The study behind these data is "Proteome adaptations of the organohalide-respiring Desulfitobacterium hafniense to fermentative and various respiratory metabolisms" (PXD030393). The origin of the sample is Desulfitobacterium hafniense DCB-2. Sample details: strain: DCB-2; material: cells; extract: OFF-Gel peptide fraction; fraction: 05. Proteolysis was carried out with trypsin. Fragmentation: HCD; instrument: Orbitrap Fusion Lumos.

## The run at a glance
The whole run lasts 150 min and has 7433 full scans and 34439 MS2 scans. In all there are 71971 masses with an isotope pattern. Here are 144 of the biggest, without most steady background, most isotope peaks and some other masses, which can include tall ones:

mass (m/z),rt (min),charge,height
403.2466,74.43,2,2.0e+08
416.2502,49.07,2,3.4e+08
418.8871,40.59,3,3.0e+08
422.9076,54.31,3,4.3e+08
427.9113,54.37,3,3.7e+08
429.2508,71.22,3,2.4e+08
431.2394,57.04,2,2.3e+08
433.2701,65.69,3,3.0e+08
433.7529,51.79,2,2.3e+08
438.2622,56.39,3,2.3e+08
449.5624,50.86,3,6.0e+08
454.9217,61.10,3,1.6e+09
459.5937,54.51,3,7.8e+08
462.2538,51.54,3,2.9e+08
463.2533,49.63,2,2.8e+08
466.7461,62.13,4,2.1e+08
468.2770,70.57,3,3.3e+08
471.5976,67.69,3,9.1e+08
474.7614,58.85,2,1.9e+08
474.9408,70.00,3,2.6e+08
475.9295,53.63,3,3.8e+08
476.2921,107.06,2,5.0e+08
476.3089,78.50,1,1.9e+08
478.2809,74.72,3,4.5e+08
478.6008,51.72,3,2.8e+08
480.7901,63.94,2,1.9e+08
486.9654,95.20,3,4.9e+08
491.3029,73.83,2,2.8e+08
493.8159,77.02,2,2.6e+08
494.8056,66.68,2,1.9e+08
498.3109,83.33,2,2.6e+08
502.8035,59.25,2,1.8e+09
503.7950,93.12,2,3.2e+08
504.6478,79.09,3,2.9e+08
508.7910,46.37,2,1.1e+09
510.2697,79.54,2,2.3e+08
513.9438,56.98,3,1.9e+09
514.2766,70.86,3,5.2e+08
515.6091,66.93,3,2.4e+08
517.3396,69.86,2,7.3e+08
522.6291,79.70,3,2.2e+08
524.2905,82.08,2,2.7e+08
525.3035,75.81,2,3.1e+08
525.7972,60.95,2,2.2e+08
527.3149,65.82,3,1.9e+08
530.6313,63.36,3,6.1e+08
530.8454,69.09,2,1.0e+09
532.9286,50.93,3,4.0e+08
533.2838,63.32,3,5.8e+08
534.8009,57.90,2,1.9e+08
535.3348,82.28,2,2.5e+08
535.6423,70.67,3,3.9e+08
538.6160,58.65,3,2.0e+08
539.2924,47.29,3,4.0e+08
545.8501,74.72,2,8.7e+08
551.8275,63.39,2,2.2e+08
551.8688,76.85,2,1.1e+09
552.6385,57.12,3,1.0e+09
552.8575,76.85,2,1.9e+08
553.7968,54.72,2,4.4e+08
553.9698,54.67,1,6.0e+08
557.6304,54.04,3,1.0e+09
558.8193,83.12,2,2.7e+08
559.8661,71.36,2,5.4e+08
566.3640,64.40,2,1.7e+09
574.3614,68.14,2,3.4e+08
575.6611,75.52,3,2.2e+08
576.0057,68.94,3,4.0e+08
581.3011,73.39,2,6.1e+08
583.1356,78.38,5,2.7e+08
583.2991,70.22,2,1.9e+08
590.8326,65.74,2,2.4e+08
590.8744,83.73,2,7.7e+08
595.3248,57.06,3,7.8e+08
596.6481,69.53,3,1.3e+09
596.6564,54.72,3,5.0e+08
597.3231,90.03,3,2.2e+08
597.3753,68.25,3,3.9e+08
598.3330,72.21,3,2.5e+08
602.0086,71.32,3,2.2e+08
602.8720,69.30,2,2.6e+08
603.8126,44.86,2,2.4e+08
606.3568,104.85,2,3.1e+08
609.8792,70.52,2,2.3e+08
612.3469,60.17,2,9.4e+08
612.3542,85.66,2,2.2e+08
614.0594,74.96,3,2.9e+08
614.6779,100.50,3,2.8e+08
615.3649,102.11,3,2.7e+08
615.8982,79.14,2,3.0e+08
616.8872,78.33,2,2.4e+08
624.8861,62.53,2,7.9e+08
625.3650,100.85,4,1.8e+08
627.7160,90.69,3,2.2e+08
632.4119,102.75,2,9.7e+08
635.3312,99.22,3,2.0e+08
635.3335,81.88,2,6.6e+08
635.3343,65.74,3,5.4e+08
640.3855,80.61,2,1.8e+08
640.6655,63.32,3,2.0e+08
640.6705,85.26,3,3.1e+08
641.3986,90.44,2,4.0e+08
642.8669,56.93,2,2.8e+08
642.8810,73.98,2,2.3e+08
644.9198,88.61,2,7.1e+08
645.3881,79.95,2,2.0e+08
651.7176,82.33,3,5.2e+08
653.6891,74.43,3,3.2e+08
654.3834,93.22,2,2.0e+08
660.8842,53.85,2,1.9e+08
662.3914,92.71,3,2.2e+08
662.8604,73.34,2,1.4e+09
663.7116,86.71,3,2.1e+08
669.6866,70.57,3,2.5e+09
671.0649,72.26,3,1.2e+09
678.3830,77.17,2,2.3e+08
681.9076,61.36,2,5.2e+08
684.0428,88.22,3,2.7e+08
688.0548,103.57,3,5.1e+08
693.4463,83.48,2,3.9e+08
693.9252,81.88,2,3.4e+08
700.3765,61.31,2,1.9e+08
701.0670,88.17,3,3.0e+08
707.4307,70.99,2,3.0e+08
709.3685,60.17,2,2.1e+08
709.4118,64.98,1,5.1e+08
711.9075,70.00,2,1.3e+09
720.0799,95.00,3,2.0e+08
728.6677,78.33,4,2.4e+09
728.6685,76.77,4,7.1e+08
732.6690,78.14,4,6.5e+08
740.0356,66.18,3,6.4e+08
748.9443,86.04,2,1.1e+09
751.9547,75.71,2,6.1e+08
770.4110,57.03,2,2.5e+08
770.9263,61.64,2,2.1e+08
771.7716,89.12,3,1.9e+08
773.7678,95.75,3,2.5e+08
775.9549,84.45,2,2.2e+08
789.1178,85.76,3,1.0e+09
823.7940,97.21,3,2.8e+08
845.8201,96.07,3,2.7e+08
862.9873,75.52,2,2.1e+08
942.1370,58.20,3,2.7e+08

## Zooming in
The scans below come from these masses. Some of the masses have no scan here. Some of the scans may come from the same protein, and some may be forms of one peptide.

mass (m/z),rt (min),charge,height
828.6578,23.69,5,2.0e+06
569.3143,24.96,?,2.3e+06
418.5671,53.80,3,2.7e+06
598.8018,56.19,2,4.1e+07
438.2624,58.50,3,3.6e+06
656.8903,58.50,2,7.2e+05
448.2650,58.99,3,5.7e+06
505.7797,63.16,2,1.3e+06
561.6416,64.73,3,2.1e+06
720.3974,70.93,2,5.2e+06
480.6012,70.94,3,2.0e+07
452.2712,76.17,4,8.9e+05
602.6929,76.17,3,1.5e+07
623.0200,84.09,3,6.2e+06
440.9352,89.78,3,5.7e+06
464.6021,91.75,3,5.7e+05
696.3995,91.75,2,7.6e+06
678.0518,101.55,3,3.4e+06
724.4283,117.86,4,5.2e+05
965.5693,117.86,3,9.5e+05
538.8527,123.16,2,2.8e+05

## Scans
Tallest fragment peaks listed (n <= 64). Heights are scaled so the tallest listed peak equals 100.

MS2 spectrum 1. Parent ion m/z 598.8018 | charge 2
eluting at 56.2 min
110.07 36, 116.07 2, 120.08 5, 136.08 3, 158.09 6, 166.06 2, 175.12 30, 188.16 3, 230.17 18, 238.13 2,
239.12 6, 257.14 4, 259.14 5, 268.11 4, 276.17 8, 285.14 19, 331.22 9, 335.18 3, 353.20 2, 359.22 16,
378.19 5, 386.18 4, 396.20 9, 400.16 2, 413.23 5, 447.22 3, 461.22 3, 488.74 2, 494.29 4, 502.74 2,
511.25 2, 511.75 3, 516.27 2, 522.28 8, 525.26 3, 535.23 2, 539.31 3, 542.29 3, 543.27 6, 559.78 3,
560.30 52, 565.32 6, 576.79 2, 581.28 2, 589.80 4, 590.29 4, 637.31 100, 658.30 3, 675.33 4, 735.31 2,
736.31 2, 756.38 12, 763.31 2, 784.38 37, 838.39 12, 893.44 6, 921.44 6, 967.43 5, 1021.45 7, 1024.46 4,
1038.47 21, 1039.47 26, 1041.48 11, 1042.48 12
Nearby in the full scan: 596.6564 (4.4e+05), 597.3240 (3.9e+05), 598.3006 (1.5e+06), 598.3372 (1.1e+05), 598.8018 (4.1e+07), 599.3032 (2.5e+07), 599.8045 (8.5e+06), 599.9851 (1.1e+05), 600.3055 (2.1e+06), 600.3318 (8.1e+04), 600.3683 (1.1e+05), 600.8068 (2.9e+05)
Likeliest peptide: (tmt)-EYDFHTR [very high, 99%]
What each peak is: 175.12 is y1 +R | 276.17 is y2 +T | 413.23 is y3 +H | 560.30 is y4 +F | 675.33 is y5 +D | 838.39 is y6 +Y | 359.22 is b1 +(tmt)-E | 522.28 is b2 +Y | 637.31 is b3 +D | 784.38 is b4 +F | 921.44 is b5 +H | 461.22 is b5^2+ | 511.75 is b6^2+ +T | 158.09 is y1-NH3 | 259.14 is y2-NH3 | 396.20 is y3-NH3 | 542.29 is y4-H2O | 543.27 is y4-NH3 | 658.30 is y5-NH3 | 502.74 is b6-H2O^2+ | 331.22 is a1 | 494.29 is a2 | 756.38 is a4 | 893.44 is a5 | 589.80 is prec-H2O^2+ | 590.29 is prec-NH3^2+ | 239.12 is int HT | 257.14 is int FH-CO | 285.14 is int FH | 386.18 is int FHT | 400.16 is int DFH | 110.07 is immonium H | 120.08 is immonium F | 136.08 is immonium Y | 230.17 is whole tag

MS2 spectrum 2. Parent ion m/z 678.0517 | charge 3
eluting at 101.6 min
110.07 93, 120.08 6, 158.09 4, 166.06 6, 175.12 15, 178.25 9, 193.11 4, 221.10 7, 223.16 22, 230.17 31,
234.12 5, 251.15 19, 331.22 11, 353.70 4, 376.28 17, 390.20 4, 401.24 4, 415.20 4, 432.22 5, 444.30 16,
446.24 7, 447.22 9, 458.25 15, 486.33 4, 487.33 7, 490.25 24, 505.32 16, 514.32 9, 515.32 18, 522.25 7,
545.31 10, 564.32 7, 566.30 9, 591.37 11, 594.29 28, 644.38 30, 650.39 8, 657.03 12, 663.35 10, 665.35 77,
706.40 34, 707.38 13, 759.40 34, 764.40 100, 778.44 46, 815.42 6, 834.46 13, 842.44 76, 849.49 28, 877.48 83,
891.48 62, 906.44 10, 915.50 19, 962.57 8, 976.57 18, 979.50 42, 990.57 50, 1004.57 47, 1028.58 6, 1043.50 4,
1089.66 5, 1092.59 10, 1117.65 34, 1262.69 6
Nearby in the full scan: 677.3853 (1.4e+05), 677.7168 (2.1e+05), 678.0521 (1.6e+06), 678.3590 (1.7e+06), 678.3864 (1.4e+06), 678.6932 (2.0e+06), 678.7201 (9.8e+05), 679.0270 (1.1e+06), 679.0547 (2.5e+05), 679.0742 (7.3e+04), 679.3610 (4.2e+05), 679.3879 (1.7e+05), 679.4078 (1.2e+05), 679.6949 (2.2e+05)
Likeliest peptide: (tmt)-TIFDQGLLHIC(cam)EK(tmt) [very high, 99%]
What each peak is: 376.28 is y1 +K(tmt) | 505.32 is y2 +E | 665.35 is y3 +C(cam) | 778.44 is y4 +I | 915.50 is y5 +H | 458.25 is y5^2+ | 1028.58 is y6 +L | 331.22 is b1 +(tmt)-T | 444.30 is b2 +I | 591.37 is b3 +F | 706.40 is b4 +D | 834.46 is b5 +Q | 891.48 is b6 +G | 1004.57 is b7 +L | 1117.65 is b8 +L | 976.57 is a7 | 1089.66 is a8 | 223.16 is int LH-CO | 251.15 is int LH | 110.07 is immonium H | 120.08 is immonium F | 230.17 is whole tag

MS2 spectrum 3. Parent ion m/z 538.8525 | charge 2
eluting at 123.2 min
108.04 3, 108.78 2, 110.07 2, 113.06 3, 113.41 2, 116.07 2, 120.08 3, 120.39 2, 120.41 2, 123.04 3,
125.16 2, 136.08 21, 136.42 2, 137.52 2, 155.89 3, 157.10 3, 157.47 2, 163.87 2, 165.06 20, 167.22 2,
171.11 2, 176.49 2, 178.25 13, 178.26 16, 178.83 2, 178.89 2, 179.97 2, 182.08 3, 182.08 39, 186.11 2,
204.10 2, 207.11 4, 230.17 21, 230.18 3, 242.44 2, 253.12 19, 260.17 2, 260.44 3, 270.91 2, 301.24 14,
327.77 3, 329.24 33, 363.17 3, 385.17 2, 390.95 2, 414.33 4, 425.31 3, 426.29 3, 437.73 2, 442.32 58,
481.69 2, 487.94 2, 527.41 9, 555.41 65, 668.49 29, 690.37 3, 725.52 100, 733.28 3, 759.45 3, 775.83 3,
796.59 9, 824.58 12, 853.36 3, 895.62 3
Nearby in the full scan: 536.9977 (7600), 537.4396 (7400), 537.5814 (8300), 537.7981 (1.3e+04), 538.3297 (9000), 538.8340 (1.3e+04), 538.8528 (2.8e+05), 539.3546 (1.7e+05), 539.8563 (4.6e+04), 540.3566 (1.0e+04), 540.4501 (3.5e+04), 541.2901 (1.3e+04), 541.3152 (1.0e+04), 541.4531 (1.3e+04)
Likeliest peptide: (tmt)-VLILGVAY [very high, 99%]
What each peak is: 182.08 is y1 +Y | 253.12 is y2 +A | 329.24 is b1 +(tmt)-V | 442.32 is b2 +L | 555.41 is b3 +I | 668.49 is b4 +L | 725.52 is b5 +G | 824.58 is b6 +V | 895.62 is b7 +A | 301.24 is a1 | 414.33 is a2 | 527.41 is a3 | 796.59 is a6 | 157.10 is int GV | 171.11 is int LG | 136.08 is immonium Y | 230.17 is whole tag

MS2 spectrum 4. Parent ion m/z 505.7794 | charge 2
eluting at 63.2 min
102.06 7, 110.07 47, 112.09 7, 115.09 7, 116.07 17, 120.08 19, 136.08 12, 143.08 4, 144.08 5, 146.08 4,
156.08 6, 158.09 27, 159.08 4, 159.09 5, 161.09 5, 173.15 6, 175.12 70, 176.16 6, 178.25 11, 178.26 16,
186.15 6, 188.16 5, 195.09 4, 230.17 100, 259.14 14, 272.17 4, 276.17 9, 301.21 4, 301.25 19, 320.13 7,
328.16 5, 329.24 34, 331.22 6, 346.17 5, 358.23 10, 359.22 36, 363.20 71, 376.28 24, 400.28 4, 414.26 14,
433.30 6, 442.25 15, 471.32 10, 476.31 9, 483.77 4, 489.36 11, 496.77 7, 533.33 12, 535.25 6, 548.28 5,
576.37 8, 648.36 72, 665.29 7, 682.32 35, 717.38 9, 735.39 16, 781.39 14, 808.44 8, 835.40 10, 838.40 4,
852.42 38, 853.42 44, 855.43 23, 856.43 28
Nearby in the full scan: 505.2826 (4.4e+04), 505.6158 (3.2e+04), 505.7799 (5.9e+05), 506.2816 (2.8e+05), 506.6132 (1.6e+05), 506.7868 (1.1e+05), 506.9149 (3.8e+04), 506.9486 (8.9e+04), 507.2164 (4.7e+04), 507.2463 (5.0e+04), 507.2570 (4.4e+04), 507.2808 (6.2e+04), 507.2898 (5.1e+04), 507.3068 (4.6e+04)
Likeliest peptide: (tmt)-VFGDSTR [very high, 99%]
What each peak is: 175.12 is y1 +R | 276.17 is y2 +T | 363.20 is y3 +S | 535.25 is y5 +GD | 682.32 is y6 +F | 329.24 is b1 +(tmt)-V | 476.31 is b2 +F | 533.33 is b3 +G | 648.36 is b4 +D | 735.39 is b5 +S | 158.09 is y1-NH3 | 259.14 is y2-NH3 | 346.17 is y3-NH3 | 665.29 is y6-NH3 | 717.38 is b5-H2O | 301.25 is a1 | 496.77 is prec-H2O^2+ | 320.13 is int FGD | 112.09 is immonium R-NH3 | 120.08 is immonium F | 230.17 is whole tag

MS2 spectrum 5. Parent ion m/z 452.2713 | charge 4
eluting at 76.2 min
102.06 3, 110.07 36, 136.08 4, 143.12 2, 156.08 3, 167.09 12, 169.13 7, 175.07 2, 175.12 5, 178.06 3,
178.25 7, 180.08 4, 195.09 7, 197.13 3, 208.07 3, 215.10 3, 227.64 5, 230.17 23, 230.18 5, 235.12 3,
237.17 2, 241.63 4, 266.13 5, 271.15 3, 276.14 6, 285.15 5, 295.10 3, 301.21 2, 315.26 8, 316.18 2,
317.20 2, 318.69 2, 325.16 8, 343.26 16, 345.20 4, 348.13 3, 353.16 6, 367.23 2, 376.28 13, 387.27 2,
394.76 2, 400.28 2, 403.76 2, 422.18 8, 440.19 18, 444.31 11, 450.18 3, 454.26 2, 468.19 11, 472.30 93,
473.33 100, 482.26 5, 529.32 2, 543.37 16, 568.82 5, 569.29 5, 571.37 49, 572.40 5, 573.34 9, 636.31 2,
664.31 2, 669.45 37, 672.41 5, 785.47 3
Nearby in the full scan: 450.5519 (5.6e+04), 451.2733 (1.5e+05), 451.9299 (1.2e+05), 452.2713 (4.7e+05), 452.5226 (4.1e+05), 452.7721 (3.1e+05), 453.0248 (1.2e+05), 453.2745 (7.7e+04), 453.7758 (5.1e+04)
Likeliest peptide: (tmt)-IEVVDSAGHPVPK(tmt) [very high, 99%]
What each peak is: 376.28 is y1 +K(tmt) | 473.33 is y2 +P | 237.17 is y2^2+ | 572.40 is y3 +V | 669.45 is y4 +P | 403.76 is y5^2+ +H | 568.82 is y9^2+ | 343.26 is b1 +(tmt)-I | 472.30 is b2 +E | 571.37 is b3 +V | 785.47 is b5 +VD | 315.26 is a1 | 444.31 is a2 | 543.37 is a3 | 167.09 is int GH-CO | 169.13 is int PV-CO | 195.09 is int GH | 197.13 is int PV | 215.10 is int VD | 235.12 is int HP | 266.13 is int AGH | 353.16 is int SAGH | 102.06 is immonium E | 110.07 is immonium H | 230.17 is whole tag

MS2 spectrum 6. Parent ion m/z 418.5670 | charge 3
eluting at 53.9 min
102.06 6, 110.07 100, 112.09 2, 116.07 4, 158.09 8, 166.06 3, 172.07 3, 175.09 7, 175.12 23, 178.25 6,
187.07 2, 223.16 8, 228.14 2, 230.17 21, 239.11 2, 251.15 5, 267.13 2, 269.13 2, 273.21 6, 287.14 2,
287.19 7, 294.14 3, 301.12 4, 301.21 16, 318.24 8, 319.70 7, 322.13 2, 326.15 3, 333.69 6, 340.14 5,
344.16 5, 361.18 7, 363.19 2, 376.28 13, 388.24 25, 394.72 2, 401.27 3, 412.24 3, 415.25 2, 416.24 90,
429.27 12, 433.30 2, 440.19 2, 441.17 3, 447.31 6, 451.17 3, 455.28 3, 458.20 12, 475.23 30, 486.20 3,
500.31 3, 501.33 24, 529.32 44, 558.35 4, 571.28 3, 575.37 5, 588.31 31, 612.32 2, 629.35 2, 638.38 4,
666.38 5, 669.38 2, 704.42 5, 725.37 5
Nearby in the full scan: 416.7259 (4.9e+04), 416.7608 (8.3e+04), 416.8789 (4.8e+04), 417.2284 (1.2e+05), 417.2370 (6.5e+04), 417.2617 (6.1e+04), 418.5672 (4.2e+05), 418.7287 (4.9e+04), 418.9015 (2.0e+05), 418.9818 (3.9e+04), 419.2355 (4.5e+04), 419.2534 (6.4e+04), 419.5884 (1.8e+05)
Likeliest peptide: (tmt)-GEIHINGER [very high, 99%]
What each peak is: 175.12 is y1 +R | 361.18 is y3 +GE | 475.23 is y4 +N | 588.31 is y5 +I | 725.37 is y6 +H | 363.19 is y6^2+ | 287.19 is b1 +(tmt)-G | 416.24 is b2 +E | 529.32 is b3 +I | 666.38 is b4 +H | 333.69 is b4^2+ | 158.09 is y1-NH3 | 287.14 is y2-NH3 | 344.16 is y3-NH3 | 458.20 is y4-NH3 | 571.28 is y5-NH3 | 388.24 is a2 | 501.33 is a3 | 638.38 is a4 | 172.07 is int NG | 187.07 is int GE | 223.16 is int IH-CO | 228.14 is int IN | 251.15 is int IH | 301.12 is int NGE | 102.06 is immonium E | 110.07 is immonium H | 112.09 is immonium R-NH3 | 230.17 is whole tag

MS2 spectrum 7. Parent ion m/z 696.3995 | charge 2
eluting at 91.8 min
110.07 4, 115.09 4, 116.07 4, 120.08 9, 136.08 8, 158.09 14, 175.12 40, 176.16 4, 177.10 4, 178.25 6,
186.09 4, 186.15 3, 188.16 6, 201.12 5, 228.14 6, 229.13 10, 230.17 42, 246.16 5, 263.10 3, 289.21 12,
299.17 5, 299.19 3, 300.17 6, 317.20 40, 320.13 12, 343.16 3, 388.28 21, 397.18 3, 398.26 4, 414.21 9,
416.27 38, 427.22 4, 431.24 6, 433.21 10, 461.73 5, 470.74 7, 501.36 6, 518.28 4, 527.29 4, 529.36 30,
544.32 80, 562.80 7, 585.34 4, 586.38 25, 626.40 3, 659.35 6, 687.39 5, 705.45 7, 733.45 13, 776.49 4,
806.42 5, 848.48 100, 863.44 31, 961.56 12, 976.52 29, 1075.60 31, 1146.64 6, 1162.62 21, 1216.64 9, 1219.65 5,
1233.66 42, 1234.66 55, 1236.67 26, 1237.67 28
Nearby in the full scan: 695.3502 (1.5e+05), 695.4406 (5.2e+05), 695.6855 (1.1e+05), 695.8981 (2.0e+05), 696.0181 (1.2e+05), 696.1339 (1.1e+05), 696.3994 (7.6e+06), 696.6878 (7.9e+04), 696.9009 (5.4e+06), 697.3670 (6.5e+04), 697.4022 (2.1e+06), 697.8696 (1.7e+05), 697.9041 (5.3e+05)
Likeliest peptide: (tmt)-SVIGFDINAAR [very high, 99%]
What each peak is: 175.12 is y1 +R | 246.16 is y2 +A | 431.24 is y4 +NA | 544.32 is y5 +I | 659.35 is y6 +D | 806.42 is y7 +F | 863.44 is y8 +G | 976.52 is y9 +I | 317.20 is b1 +(tmt)-S | 416.27 is b2 +V | 529.36 is b3 +I | 586.38 is b4 +G | 733.45 is b5 +F | 848.48 is b6 +D | 961.56 is b7 +I | 1075.60 is b8 +N | 1146.64 is b9 +A | 158.09 is y1-NH3 | 229.13 is y2-NH3 | 300.17 is y3-NH3 | 414.21 is y4-NH3 | 527.29 is y5-NH3 | 398.26 is b2-H2O | 289.21 is a1 | 388.28 is a2 | 501.36 is a3 | 705.45 is a5 | 687.39 is prec-H2O^2+ | 186.09 is int NA | 228.14 is int IN | 263.10 is int FD | 299.17 is int INA | 320.13 is int GFD | 343.16 is int DIN | 433.21 is int IGFD | 120.08 is immonium F | 230.17 is whole tag

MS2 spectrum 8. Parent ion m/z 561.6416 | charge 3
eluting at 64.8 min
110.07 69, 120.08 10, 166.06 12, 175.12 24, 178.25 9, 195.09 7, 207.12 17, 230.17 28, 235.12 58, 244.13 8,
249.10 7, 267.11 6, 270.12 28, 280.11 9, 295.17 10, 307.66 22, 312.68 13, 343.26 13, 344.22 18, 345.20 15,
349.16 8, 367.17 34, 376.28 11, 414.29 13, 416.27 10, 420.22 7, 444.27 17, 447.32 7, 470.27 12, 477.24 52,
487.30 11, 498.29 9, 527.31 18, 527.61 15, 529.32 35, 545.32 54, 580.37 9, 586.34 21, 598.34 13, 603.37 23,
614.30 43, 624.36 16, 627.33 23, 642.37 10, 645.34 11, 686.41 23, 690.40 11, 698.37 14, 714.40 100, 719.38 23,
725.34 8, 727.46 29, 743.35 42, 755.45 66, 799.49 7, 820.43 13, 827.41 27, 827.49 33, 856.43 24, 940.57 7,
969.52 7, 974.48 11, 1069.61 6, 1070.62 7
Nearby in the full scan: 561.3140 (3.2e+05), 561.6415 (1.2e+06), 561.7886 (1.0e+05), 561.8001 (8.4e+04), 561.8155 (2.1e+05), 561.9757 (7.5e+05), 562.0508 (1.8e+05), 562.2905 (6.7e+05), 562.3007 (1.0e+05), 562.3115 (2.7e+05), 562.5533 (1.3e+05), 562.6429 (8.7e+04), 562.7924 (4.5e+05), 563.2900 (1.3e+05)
Likeliest peptide: (tmt)-IADGQIIEHGSSAR [very high, 99%]
What each peak is: 175.12 is y1 +R | 420.22 is y4 +SSA | 477.24 is y5 +G | 614.30 is y6 +H | 307.66 is y6^2+ | 743.35 is y7 +E | 856.43 is y8 +I | 969.52 is y9 +I | 343.26 is b1 +(tmt)-I | 414.29 is b2 +A | 529.32 is b3 +D | 586.34 is b4 +G | 714.40 is b5 +Q | 827.49 is b6 +I | 940.57 is b7 +I | 1069.61 is b8 +E | 719.38 is b12^2+ | 725.34 is y7-H2O | 686.41 is a5 | 799.49 is a6 | 195.09 is int HG | 249.10 is int EH-H2O | 267.11 is int EH | 110.07 is immonium H | 230.17 is whole tag | 1070.62 is b8 M+1

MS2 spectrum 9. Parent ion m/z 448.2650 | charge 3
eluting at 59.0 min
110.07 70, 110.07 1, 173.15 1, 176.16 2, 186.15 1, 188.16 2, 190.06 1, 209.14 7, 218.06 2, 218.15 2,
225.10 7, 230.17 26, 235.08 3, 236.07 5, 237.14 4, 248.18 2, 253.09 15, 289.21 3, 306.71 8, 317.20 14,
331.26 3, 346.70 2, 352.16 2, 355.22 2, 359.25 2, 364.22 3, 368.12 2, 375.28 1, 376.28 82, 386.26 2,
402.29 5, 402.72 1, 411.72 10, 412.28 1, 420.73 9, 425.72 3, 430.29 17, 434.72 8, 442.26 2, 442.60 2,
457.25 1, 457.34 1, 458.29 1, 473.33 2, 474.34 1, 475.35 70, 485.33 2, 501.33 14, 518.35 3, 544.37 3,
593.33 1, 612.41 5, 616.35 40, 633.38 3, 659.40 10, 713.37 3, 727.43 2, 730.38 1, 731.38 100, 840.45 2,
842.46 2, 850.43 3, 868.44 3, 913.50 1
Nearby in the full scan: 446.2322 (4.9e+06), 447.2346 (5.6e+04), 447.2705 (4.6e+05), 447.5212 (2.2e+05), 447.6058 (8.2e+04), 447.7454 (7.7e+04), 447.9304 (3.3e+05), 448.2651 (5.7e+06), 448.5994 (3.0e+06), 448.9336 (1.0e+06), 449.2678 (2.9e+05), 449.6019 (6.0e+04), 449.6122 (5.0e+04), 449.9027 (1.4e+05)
Likeliest peptide: (tmt)-SLADDHVK(tmt) [very high, 99%]
What each peak is: 376.28 is y1 +K(tmt) | 475.35 is y2 +V | 612.41 is y3 +H | 306.71 is y3^2+ | 727.43 is y4 +D | 364.22 is y4^2+ | 842.46 is y5 +D | 913.50 is y6 +A | 457.25 is y6^2+ | 317.20 is b1 +(tmt)-S | 430.29 is b2 +L | 501.33 is b3 +A | 616.35 is b4 +D | 731.38 is b5 +D | 868.44 is b6 +H | 434.72 is b6^2+ | 359.25 is y1-NH3 | 457.34 is y2-H2O | 355.22 is y4-H2O^2+ | 412.28 is b2-H2O | 713.37 is b5-H2O | 850.43 is b6-H2O | 425.72 is b6-H2O^2+ | 289.21 is a1 | 402.29 is a2 | 473.33 is a3 | 840.45 is a6 | 442.26 is prec-H2O^3+ | 209.14 is int HV-CO | 225.10 is int DH-CO | 237.14 is int HV | 253.09 is int DH | 352.16 is int DHV | 368.12 is int DDH | 110.07 is immonium H | 230.17 is whole tag | 442.60 is prec-H2O^3+ M+1

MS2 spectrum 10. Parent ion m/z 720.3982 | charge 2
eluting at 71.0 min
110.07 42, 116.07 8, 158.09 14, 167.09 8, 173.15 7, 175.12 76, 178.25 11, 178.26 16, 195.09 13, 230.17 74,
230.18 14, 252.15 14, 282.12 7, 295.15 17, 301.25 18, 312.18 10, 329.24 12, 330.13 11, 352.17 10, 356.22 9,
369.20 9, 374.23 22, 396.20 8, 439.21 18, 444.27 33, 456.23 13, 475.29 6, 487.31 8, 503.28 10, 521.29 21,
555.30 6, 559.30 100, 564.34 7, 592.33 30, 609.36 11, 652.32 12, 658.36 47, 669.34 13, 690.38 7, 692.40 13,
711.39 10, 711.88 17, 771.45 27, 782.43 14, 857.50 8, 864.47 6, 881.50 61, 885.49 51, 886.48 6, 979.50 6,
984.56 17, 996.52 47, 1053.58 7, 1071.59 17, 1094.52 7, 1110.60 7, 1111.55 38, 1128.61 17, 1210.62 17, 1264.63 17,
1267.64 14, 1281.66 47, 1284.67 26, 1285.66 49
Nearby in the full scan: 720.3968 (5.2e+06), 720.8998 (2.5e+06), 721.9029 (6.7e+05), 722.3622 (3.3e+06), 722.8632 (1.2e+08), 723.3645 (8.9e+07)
Likeliest peptide: (tmt)-VDDVINVSGHR [very high, 99%]
What each peak is: 175.12 is y1 +R | 312.18 is y2 +H | 369.20 is y3 +G | 456.23 is y4 +S | 555.30 is y5 +V | 669.34 is y6 +N | 782.43 is y7 +I | 881.50 is y8 +V | 996.52 is y9 +D | 1111.55 is y10 +D | 329.24 is b1 +(tmt)-V | 444.27 is b2 +D | 559.30 is b3 +D | 658.36 is b4 +V | 771.45 is b5 +I | 885.49 is b6 +N | 984.56 is b7 +V | 1071.59 is b8 +S | 1128.61 is b9 +G | 158.09 is y1-NH3 | 295.15 is y2-NH3 | 352.17 is y3-NH3 | 439.21 is y4-NH3 | 652.32 is y6-NH3 | 864.47 is y8-NH3 | 979.50 is y9-NH3 | 1094.52 is y10-NH3 | 1053.58 is b8-H2O | 1110.60 is b9-H2O | 301.25 is a1 | 857.50 is a6 | 711.39 is prec-H2O^2+ | 711.88 is prec-NH3^2+ | 167.09 is int GH-CO | 195.09 is int GH | 282.12 is int SGH | 330.13 is int DDV | 110.07 is immonium H | 230.17 is whole tag

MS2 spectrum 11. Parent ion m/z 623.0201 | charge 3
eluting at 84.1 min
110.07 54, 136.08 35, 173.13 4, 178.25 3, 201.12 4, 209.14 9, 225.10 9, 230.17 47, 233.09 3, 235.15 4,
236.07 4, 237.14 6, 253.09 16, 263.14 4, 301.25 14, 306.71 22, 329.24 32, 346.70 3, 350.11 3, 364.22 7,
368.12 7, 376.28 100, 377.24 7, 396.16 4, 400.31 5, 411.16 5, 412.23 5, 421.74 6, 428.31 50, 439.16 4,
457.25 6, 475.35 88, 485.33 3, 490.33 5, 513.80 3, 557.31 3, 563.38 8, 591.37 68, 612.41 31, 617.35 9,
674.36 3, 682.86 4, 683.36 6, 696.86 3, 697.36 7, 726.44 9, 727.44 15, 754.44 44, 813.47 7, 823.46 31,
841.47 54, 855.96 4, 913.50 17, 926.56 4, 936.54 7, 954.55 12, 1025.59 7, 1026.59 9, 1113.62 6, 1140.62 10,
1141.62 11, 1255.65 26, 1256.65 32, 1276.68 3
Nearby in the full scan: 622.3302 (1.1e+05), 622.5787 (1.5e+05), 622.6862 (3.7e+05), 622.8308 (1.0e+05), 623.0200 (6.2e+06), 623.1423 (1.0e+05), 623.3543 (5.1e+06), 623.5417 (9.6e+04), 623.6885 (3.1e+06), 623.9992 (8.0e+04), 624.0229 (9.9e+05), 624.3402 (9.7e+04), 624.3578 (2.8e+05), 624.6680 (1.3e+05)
Compared with scan 9, this peptide measures about 524.27 Da heavier. Shared peaks include that scan's y1, y2, y3, y3^2+, y4, y4^2+, y6 and y6^2+. Shifted by that mass: scan 9's b1 to 841.47 (b5 here), b2 to 954.55 (b6 here), b3 to 1025.59 (b7 here), b4 to 1140.62 (b8 here), b5 to 1255.65 (b9 here).
Likeliest peptide: (tmt)-VVYYSLADDHVK(tmt) [very high, 99%]
What each peak is: 376.28 is y1 +K(tmt) | 475.35 is y2 +V | 612.41 is y3 +H | 306.71 is y3^2+ | 727.44 is y4 +D | 364.22 is y4^2+ | 421.74 is y5^2+ +D | 913.50 is y6 +A | 457.25 is y6^2+ | 1026.59 is y7 +L | 513.80 is y7^2+ | 1113.62 is y8 +S | 557.31 is y8^2+ | 1276.68 is y9 +Y | 329.24 is b1 +(tmt)-V | 428.31 is b2 +V | 591.37 is b3 +Y | 754.44 is b4 +Y | 841.47 is b5 +S | 954.55 is b6 +L | 1025.59 is b7 +A | 1140.62 is b8 +D | 1255.65 is b9 +D | 696.86 is b10^2+ +H | 823.46 is b5-H2O | 936.54 is b6-H2O | 301.25 is a1 | 400.31 is a2 | 563.38 is a3 | 726.44 is a4 | 813.47 is a5 | 926.56 is a6 | 173.13 is int SL-CO | 201.12 is int SL | 209.14 is int HV-CO | 225.10 is int DH-CO | 235.15 is int VY-CO | 237.14 is int HV | 253.09 is int DH | 263.14 is int VY | 368.12 is int DDH | 439.16 is int ADDH | 110.07 is immonium H | 136.08 is immonium Y | 230.17 is whole tag | 1141.62 is b8 M+1 | 1256.65 is b9 M+1

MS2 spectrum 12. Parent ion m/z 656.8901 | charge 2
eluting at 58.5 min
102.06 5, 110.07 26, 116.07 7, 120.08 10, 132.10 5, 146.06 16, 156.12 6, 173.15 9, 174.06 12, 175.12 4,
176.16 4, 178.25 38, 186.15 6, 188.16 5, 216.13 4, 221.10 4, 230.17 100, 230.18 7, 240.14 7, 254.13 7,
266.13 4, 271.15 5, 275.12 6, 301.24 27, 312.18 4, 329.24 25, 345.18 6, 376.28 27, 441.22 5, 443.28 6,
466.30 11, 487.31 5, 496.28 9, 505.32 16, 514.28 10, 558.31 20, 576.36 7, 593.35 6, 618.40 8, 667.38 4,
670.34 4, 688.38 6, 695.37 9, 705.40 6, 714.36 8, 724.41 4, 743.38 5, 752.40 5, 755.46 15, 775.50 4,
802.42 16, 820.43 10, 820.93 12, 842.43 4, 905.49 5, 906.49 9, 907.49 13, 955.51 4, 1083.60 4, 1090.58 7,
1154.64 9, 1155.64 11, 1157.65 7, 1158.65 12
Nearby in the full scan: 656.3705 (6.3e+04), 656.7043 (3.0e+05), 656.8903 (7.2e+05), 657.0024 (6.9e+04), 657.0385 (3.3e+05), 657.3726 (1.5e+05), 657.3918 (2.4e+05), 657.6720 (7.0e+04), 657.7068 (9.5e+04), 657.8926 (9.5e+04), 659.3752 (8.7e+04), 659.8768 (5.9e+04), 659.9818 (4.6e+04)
Likeliest peptide: (tmt)-VNDHLEK(tmt) [very high, 99%]
What each peak is: 376.28 is y1 +K(tmt) | 505.32 is y2 +E | 618.40 is y3 +L | 755.46 is y4 +H | 329.24 is b1 +(tmt)-V | 443.28 is b2 +N | 558.31 is b3 +D | 695.37 is b4 +H | 487.31 is y2-H2O | 301.24 is a1 | 667.38 is a4 | 102.06 is immonium E | 110.07 is immonium H | 230.17 is whole tag

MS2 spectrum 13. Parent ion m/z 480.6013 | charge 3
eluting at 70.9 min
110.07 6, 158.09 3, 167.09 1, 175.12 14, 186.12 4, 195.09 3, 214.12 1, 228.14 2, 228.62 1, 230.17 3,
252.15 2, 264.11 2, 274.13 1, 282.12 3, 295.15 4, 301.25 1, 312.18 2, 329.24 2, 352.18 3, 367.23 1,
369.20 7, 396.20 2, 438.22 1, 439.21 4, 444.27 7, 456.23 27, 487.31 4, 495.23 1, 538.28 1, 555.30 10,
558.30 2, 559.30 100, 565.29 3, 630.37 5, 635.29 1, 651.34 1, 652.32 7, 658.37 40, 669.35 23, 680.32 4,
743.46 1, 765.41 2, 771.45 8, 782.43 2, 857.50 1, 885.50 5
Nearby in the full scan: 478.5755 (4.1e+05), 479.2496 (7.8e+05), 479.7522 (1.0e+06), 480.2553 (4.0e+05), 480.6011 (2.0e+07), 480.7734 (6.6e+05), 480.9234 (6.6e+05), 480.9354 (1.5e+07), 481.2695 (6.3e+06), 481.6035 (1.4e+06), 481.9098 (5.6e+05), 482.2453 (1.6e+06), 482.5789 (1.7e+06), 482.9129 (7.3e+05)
Same neutral mass as scan 10, at another charge and at about the same time. The peaks in common include that scan's b6, y1, y2, y3, y4, y5, y6 and y7.
Likeliest peptide: (tmt)-VDDVINVSGHR [very high, 99%]
What each peak is: 175.12 is y1 +R | 312.18 is y2 +H | 369.20 is y3 +G | 456.23 is y4 +S | 228.62 is y4^2+ | 555.30 is y5 +V | 669.35 is y6 +N | 782.43 is y7 +I | 329.24 is b1 +(tmt)-V | 444.27 is b2 +D | 559.30 is b3 +D | 658.37 is b4 +V | 771.45 is b5 +I | 885.50 is b6 +N | 158.09 is y1-NH3 | 295.15 is y2-NH3 | 352.18 is y3-NH3 | 438.22 is y4-H2O | 439.21 is y4-NH3 | 538.28 is y5-NH3 | 651.34 is y6-H2O | 652.32 is y6-NH3 | 765.41 is y7-NH3 | 301.25 is a1 | 630.37 is a4 | 743.46 is a5 | 857.50 is a6 | 167.09 is int GH-CO | 186.12 is int NV-CO | 195.09 is int GH | 214.12 is int NV | 228.14 is int IN | 264.11 is int SGH-H2O | 282.12 is int SGH | 110.07 is immonium H | 230.17 is whole tag

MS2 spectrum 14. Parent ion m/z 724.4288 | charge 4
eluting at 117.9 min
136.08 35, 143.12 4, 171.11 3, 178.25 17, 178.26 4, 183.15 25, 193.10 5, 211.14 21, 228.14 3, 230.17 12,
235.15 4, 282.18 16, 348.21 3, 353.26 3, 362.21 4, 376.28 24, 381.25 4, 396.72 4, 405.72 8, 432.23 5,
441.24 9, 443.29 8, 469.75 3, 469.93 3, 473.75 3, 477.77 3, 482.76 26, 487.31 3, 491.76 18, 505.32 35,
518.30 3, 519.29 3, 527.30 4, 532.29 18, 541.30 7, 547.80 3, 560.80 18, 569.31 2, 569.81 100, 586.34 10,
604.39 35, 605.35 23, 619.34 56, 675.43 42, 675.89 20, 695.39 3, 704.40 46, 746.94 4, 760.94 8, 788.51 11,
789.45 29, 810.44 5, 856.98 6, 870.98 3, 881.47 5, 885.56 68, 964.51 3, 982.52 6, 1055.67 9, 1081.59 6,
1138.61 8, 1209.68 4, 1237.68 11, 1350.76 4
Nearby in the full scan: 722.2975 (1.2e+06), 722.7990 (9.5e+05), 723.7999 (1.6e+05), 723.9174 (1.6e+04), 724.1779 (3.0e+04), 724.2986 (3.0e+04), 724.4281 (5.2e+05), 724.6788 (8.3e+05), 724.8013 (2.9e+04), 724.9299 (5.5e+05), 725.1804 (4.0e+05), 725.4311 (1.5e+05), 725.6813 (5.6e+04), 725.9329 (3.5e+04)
Likeliest peptide: (tmt)-LQDHSATVGVIGLGYVGLPLAVEK(tmt) [very high, 99%]
What each peak is: 376.28 is y1 +K(tmt) | 505.32 is y2 +E | 604.39 is y3 +V | 675.43 is y4 +A | 788.51 is y5 +L | 885.56 is y6 +P | 443.29 is y6^2+ | 1055.67 is y8 +GL | 586.34 is b3 +(tmt)-LQD | 362.21 is b4^2+ +H | 810.44 is b5 +S | 405.72 is b5^2+ | 881.47 is b6 +A | 441.24 is b6^2+ | 982.52 is b7 +T | 491.76 is b7^2+ | 1081.59 is b8 +V | 541.30 is b8^2+ | 1138.61 is b9 +G | 569.81 is b9^2+ | 1237.68 is b10 +V | 619.34 is b10^2+ | 1350.76 is b11 +I | 675.89 is b11^2+ | 704.40 is b12^2+ +G | 760.94 is b13^2+ +L | 789.45 is b14^2+ +G | 870.98 is b15^2+ +Y | 487.31 is y2-H2O | 396.72 is b5-H2O^2+ | 432.23 is b6-H2O^2+ | 964.51 is b7-H2O | 482.76 is b7-H2O^2+ | 532.29 is b8-H2O^2+ | 560.80 is b9-H2O^2+ | 695.39 is b12-H2O^2+ | 1209.68 is a10 | 143.12 is int IG-CO | 171.11 is int IG | 183.15 is int LP-CO | 211.14 is int LP | 228.14 is int GLG | 282.18 is int PLA | 381.25 is int GLPL | 136.08 is immonium Y | 230.17 is whole tag

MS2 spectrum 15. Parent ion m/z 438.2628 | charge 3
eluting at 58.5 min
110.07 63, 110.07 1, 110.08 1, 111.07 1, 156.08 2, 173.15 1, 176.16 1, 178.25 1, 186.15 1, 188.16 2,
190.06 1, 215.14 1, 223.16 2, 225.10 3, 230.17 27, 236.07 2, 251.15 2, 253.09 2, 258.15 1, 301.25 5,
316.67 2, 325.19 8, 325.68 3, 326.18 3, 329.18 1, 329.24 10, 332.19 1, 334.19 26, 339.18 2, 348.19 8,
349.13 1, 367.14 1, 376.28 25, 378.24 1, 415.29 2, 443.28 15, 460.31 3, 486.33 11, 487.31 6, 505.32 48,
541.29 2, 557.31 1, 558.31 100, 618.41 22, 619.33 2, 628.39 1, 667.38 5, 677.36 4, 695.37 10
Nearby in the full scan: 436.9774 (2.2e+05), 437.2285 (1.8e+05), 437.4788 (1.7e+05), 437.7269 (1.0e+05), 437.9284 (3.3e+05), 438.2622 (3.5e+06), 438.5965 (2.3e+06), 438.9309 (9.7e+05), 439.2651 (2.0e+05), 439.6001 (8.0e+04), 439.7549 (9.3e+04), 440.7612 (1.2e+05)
Same neutral mass as scan 12, in a different charge state and at about the same time. Shared peaks include that scan's b1, b2, b3, b4, y1, y2 and y3.
Likeliest peptide: (tmt)-VNDHLEK(tmt) [very high, 99%]
What each peak is: 376.28 is y1 +K(tmt) | 505.32 is y2 +E | 618.41 is y3 +L | 378.24 is y4^2+ +H | 329.24 is b1 +(tmt)-V | 443.28 is b2 +N | 558.31 is b3 +D | 695.37 is b4 +H | 348.19 is b4^2+ | 487.31 is y2-H2O | 541.29 is b3-NH3 | 677.36 is b4-H2O | 339.18 is b4-H2O^2+ | 301.25 is a1 | 415.29 is a2 | 667.38 is a4 | 223.16 is int HL-CO | 225.10 is int DH-CO | 251.15 is int HL | 253.09 is int DH | 367.14 is int NDH | 110.07 is immonium H | 230.17 is whole tag

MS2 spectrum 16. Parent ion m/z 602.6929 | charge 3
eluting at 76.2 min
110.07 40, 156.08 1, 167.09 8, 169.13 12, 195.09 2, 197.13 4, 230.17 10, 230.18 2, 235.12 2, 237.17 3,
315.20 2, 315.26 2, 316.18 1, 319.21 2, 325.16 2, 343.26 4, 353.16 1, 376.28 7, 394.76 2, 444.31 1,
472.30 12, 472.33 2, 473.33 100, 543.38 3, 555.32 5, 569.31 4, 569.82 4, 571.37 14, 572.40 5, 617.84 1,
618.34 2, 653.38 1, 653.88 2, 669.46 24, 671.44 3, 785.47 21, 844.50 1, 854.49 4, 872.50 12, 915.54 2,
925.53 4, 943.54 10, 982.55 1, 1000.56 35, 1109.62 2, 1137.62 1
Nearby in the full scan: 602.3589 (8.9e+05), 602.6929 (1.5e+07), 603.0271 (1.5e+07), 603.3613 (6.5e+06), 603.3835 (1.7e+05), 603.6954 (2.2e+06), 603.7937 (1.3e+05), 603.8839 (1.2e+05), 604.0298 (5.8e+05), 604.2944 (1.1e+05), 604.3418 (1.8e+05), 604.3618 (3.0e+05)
The same neutral mass as scan 5, at another charge and at about the same time. Shared peaks include that scan's b2, b3, b5, y1, y2, y2^2+, y3 and y4.
Likeliest peptide: (tmt)-IEVVDSAGHPVPK(tmt) [very high, 99%]
What each peak is: 376.28 is y1 +K(tmt) | 473.33 is y2 +P | 237.17 is y2^2+ | 572.40 is y3 +V | 669.46 is y4 +P | 343.26 is b1 +(tmt)-I | 472.30 is b2 +E | 571.37 is b3 +V | 785.47 is b5 +VD | 872.50 is b6 +S | 943.54 is b7 +A | 1000.56 is b8 +G | 1137.62 is b9 +H | 569.31 is b9^2+ | 617.84 is b10^2+ +P | 854.49 is b6-H2O | 925.53 is b7-H2O | 982.55 is b8-H2O | 315.26 is a1 | 444.31 is a2 | 543.38 is a3 | 844.50 is a6 | 915.54 is a7 | 1109.62 is a9 | 167.09 is int GH-CO | 169.13 is int PV-CO | 195.09 is int GH | 197.13 is int PV | 235.12 is int HP | 353.16 is int SAGH | 110.07 is immonium H | 230.17 is whole tag | 569.82 is b9^2+ M+1 | 618.34 is b10^2+ M+1

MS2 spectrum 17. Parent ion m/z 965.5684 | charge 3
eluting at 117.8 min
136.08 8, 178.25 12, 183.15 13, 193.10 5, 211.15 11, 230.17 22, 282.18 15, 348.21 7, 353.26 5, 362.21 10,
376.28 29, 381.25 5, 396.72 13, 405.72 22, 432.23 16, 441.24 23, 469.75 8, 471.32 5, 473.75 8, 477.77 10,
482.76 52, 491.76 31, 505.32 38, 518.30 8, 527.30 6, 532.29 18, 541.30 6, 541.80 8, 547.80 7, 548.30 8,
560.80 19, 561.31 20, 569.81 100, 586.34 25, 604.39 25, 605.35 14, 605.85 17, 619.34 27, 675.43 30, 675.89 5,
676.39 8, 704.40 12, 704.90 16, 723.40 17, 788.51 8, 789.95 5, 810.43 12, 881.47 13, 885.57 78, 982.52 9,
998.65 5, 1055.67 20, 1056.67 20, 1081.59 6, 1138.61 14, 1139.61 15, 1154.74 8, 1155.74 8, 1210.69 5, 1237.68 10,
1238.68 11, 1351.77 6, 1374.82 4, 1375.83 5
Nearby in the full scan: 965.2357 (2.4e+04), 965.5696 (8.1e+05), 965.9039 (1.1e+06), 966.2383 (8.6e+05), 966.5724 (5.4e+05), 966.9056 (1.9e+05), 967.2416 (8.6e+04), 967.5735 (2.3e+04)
The same neutral mass as scan 14, in a different charge state and at about the same time. Recurring here: that scan's b12^2+, y1, y2, y3, y4, y5, y6 and y8.
Likeliest peptide: (tmt)-LQDHSATVGVIGLGYVGLPLAVEK(tmt) [very high, 99%]
What each peak is: 376.28 is y1 +K(tmt) | 505.32 is y2 +E | 604.39 is y3 +V | 675.43 is y4 +A | 788.51 is y5 +L | 885.57 is y6 +P | 998.65 is y7 +L | 1055.67 is y8 +G | 1154.74 is y9 +V | 1374.82 is y11 +GY | 471.32 is b2 +(tmt)-LQ | 586.34 is b3 +D | 723.40 is b4 +H | 362.21 is b4^2+ | 810.43 is b5 +S | 405.72 is b5^2+ | 881.47 is b6 +A | 441.24 is b6^2+ | 982.52 is b7 +T | 491.76 is b7^2+ | 1081.59 is b8 +V | 541.30 is b8^2+ | 1138.61 is b9 +G | 569.81 is b9^2+ | 1237.68 is b10 +V | 619.34 is b10^2+ | 675.89 is b11^2+ +I | 704.40 is b12^2+ +G | 396.72 is b5-H2O^2+ | 432.23 is b6-H2O^2+ | 482.76 is b7-H2O^2+ | 532.29 is b8-H2O^2+ | 560.80 is b9-H2O^2+ | 183.15 is int LP-CO | 211.15 is int LP | 282.18 is int PLA | 381.25 is int GLPL | 136.08 is immonium Y | 230.17 is whole tag | 541.80 is b8^2+ M+1 | 561.31 is b9-H2O^2+ M+1 | 676.39 is b11^2+ M+1 | 704.90 is b12^2+ M+1 | 1056.67 is y8 M+1 | 1139.61 is b9 M+1 | 1155.74 is y9 M+1 | 1238.68 is b10 M+1 | 1375.83 is y11 M+1

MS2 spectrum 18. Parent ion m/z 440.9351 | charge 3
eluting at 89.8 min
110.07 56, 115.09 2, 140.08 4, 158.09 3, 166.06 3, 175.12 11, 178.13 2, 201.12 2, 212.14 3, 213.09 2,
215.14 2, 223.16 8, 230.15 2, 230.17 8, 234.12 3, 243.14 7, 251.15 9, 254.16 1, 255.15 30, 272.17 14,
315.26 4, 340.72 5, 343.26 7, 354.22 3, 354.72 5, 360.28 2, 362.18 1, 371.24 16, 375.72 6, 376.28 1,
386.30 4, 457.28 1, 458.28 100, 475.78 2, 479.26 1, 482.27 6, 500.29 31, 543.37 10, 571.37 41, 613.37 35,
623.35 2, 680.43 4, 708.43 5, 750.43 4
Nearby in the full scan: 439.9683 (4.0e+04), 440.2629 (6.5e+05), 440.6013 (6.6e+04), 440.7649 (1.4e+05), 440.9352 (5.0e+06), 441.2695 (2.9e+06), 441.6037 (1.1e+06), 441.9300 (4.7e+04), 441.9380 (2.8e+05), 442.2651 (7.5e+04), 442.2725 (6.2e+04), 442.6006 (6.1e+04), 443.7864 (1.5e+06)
Likeliest peptide: (tmt)-LDLHIEVPR [very high, 99%]
What each peak is: 175.12 is y1 +R | 272.17 is y2 +P | 371.24 is y3 +V | 500.29 is y4 +E | 613.37 is y5 +I | 750.43 is y6 +H | 375.72 is y6^2+ | 343.26 is b1 +(tmt)-L | 458.28 is b2 +D | 571.37 is b3 +L | 708.43 is b4 +H | 354.72 is b4^2+ | 475.78 is b6^2+ +IE | 158.09 is y1-NH3 | 254.16 is y2-H2O | 255.15 is y2-NH3 | 354.22 is y3-NH3 | 482.27 is y4-H2O | 315.26 is a1 | 543.37 is a3 | 680.43 is a4 | 215.14 is int IE-CO | 223.16 is int LH-CO | 243.14 is int IE | 251.15 is int LH | 479.26 is int DLHI | 110.07 is immonium H | 230.17 is whole tag

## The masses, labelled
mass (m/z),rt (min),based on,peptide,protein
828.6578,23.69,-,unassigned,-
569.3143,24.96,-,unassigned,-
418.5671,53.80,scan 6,(tmt)-GEIHINGER,ABC transporter related (B8FRQ0)
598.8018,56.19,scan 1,(tmt)-EYDFHTR,Nucleotide sugar dehydrogenase (B8FWK7)
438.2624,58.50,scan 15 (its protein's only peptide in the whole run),(tmt)-VNDHLEK(tmt),Prepilin-type N-terminal cleavage/methylation domain-containing protein (B8FQA9) (rests on one peptide)
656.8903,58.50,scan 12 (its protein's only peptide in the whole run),(tmt)-VNDHLEK(tmt),Prepilin-type N-terminal cleavage/methylation domain-containing protein (B8FQA9) (rests on one peptide)
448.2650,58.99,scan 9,(tmt)-SLADDHVK(tmt),"Transcriptional regulator, ArsR family (B8FYA1)"
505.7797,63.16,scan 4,(tmt)-VFGDSTR,"Transcriptional regulator, ArsR family (B8FYA1)"
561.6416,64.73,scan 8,(tmt)-IADGQIIEHGSSAR,ABC transporter related (B8FRQ0)
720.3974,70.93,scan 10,(tmt)-VDDVINVSGHR,acsA
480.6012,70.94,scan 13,(tmt)-VDDVINVSGHR,acsA
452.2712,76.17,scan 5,(tmt)-IEVVDSAGHPVPK(tmt),acsA
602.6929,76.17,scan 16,(tmt)-IEVVDSAGHPVPK(tmt),acsA
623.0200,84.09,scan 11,(tmt)-VVYYSLADDHVK(tmt),"Transcriptional regulator, ArsR family (B8FYA1)"
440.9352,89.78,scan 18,(tmt)-LDLHIEVPR,"Mg chelatase, subunit ChlI (B8FRI9)"
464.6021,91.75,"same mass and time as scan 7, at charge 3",(tmt)-SVIGFDINAAR,Nucleotide sugar dehydrogenase (B8FWK7)
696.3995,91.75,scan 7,(tmt)-SVIGFDINAAR,Nucleotide sugar dehydrogenase (B8FWK7)
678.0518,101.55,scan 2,(tmt)-TIFDQGLLHIC(cam)EK(tmt),"Transcriptional regulator, ArsR family (B8FYA1)"
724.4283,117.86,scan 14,(tmt)-LQDHSATVGVIGLGYVGLPLAVEK(tmt),Nucleotide sugar dehydrogenase (B8FWK7)
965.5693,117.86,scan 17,(tmt)-LQDHSATVGVIGLGYVGLPLAVEK(tmt),Nucleotide sugar dehydrogenase (B8FWK7)
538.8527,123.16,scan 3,(tmt)-VLILGVAY,Nucleotide sugar dehydrogenase (B8FWK7)

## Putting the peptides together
- Scans 1, 3, 7, 14 and 17: 4 peptides of Nucleotide sugar dehydrogenase (Dhaf_4504, B8FWK7). These scans cover residues 22-45, 51-61, 299-305 and 341-348 of its 451 residues.
- Scans 2, 4, 9 and 11: 4 peptides of Transcriptional regulator, ArsR family (Dhaf_0925, B8FYA1). These scans cover residues 43-49 and 98-122 of its 122 residues.
- Scans 5, 10, 13 and 16: 2 peptides of Acetyl-coenzyme A synthetase (acsA, B8FTY5). These scans cover residues 444-456 and 514-524 of its 643 residues.
- Scans 6 and 8: 2 peptides of ABC transporter related (Dhaf_3794, B8FRQ0). These scans cover residues 57-65 and 210-223 of its 244 residues.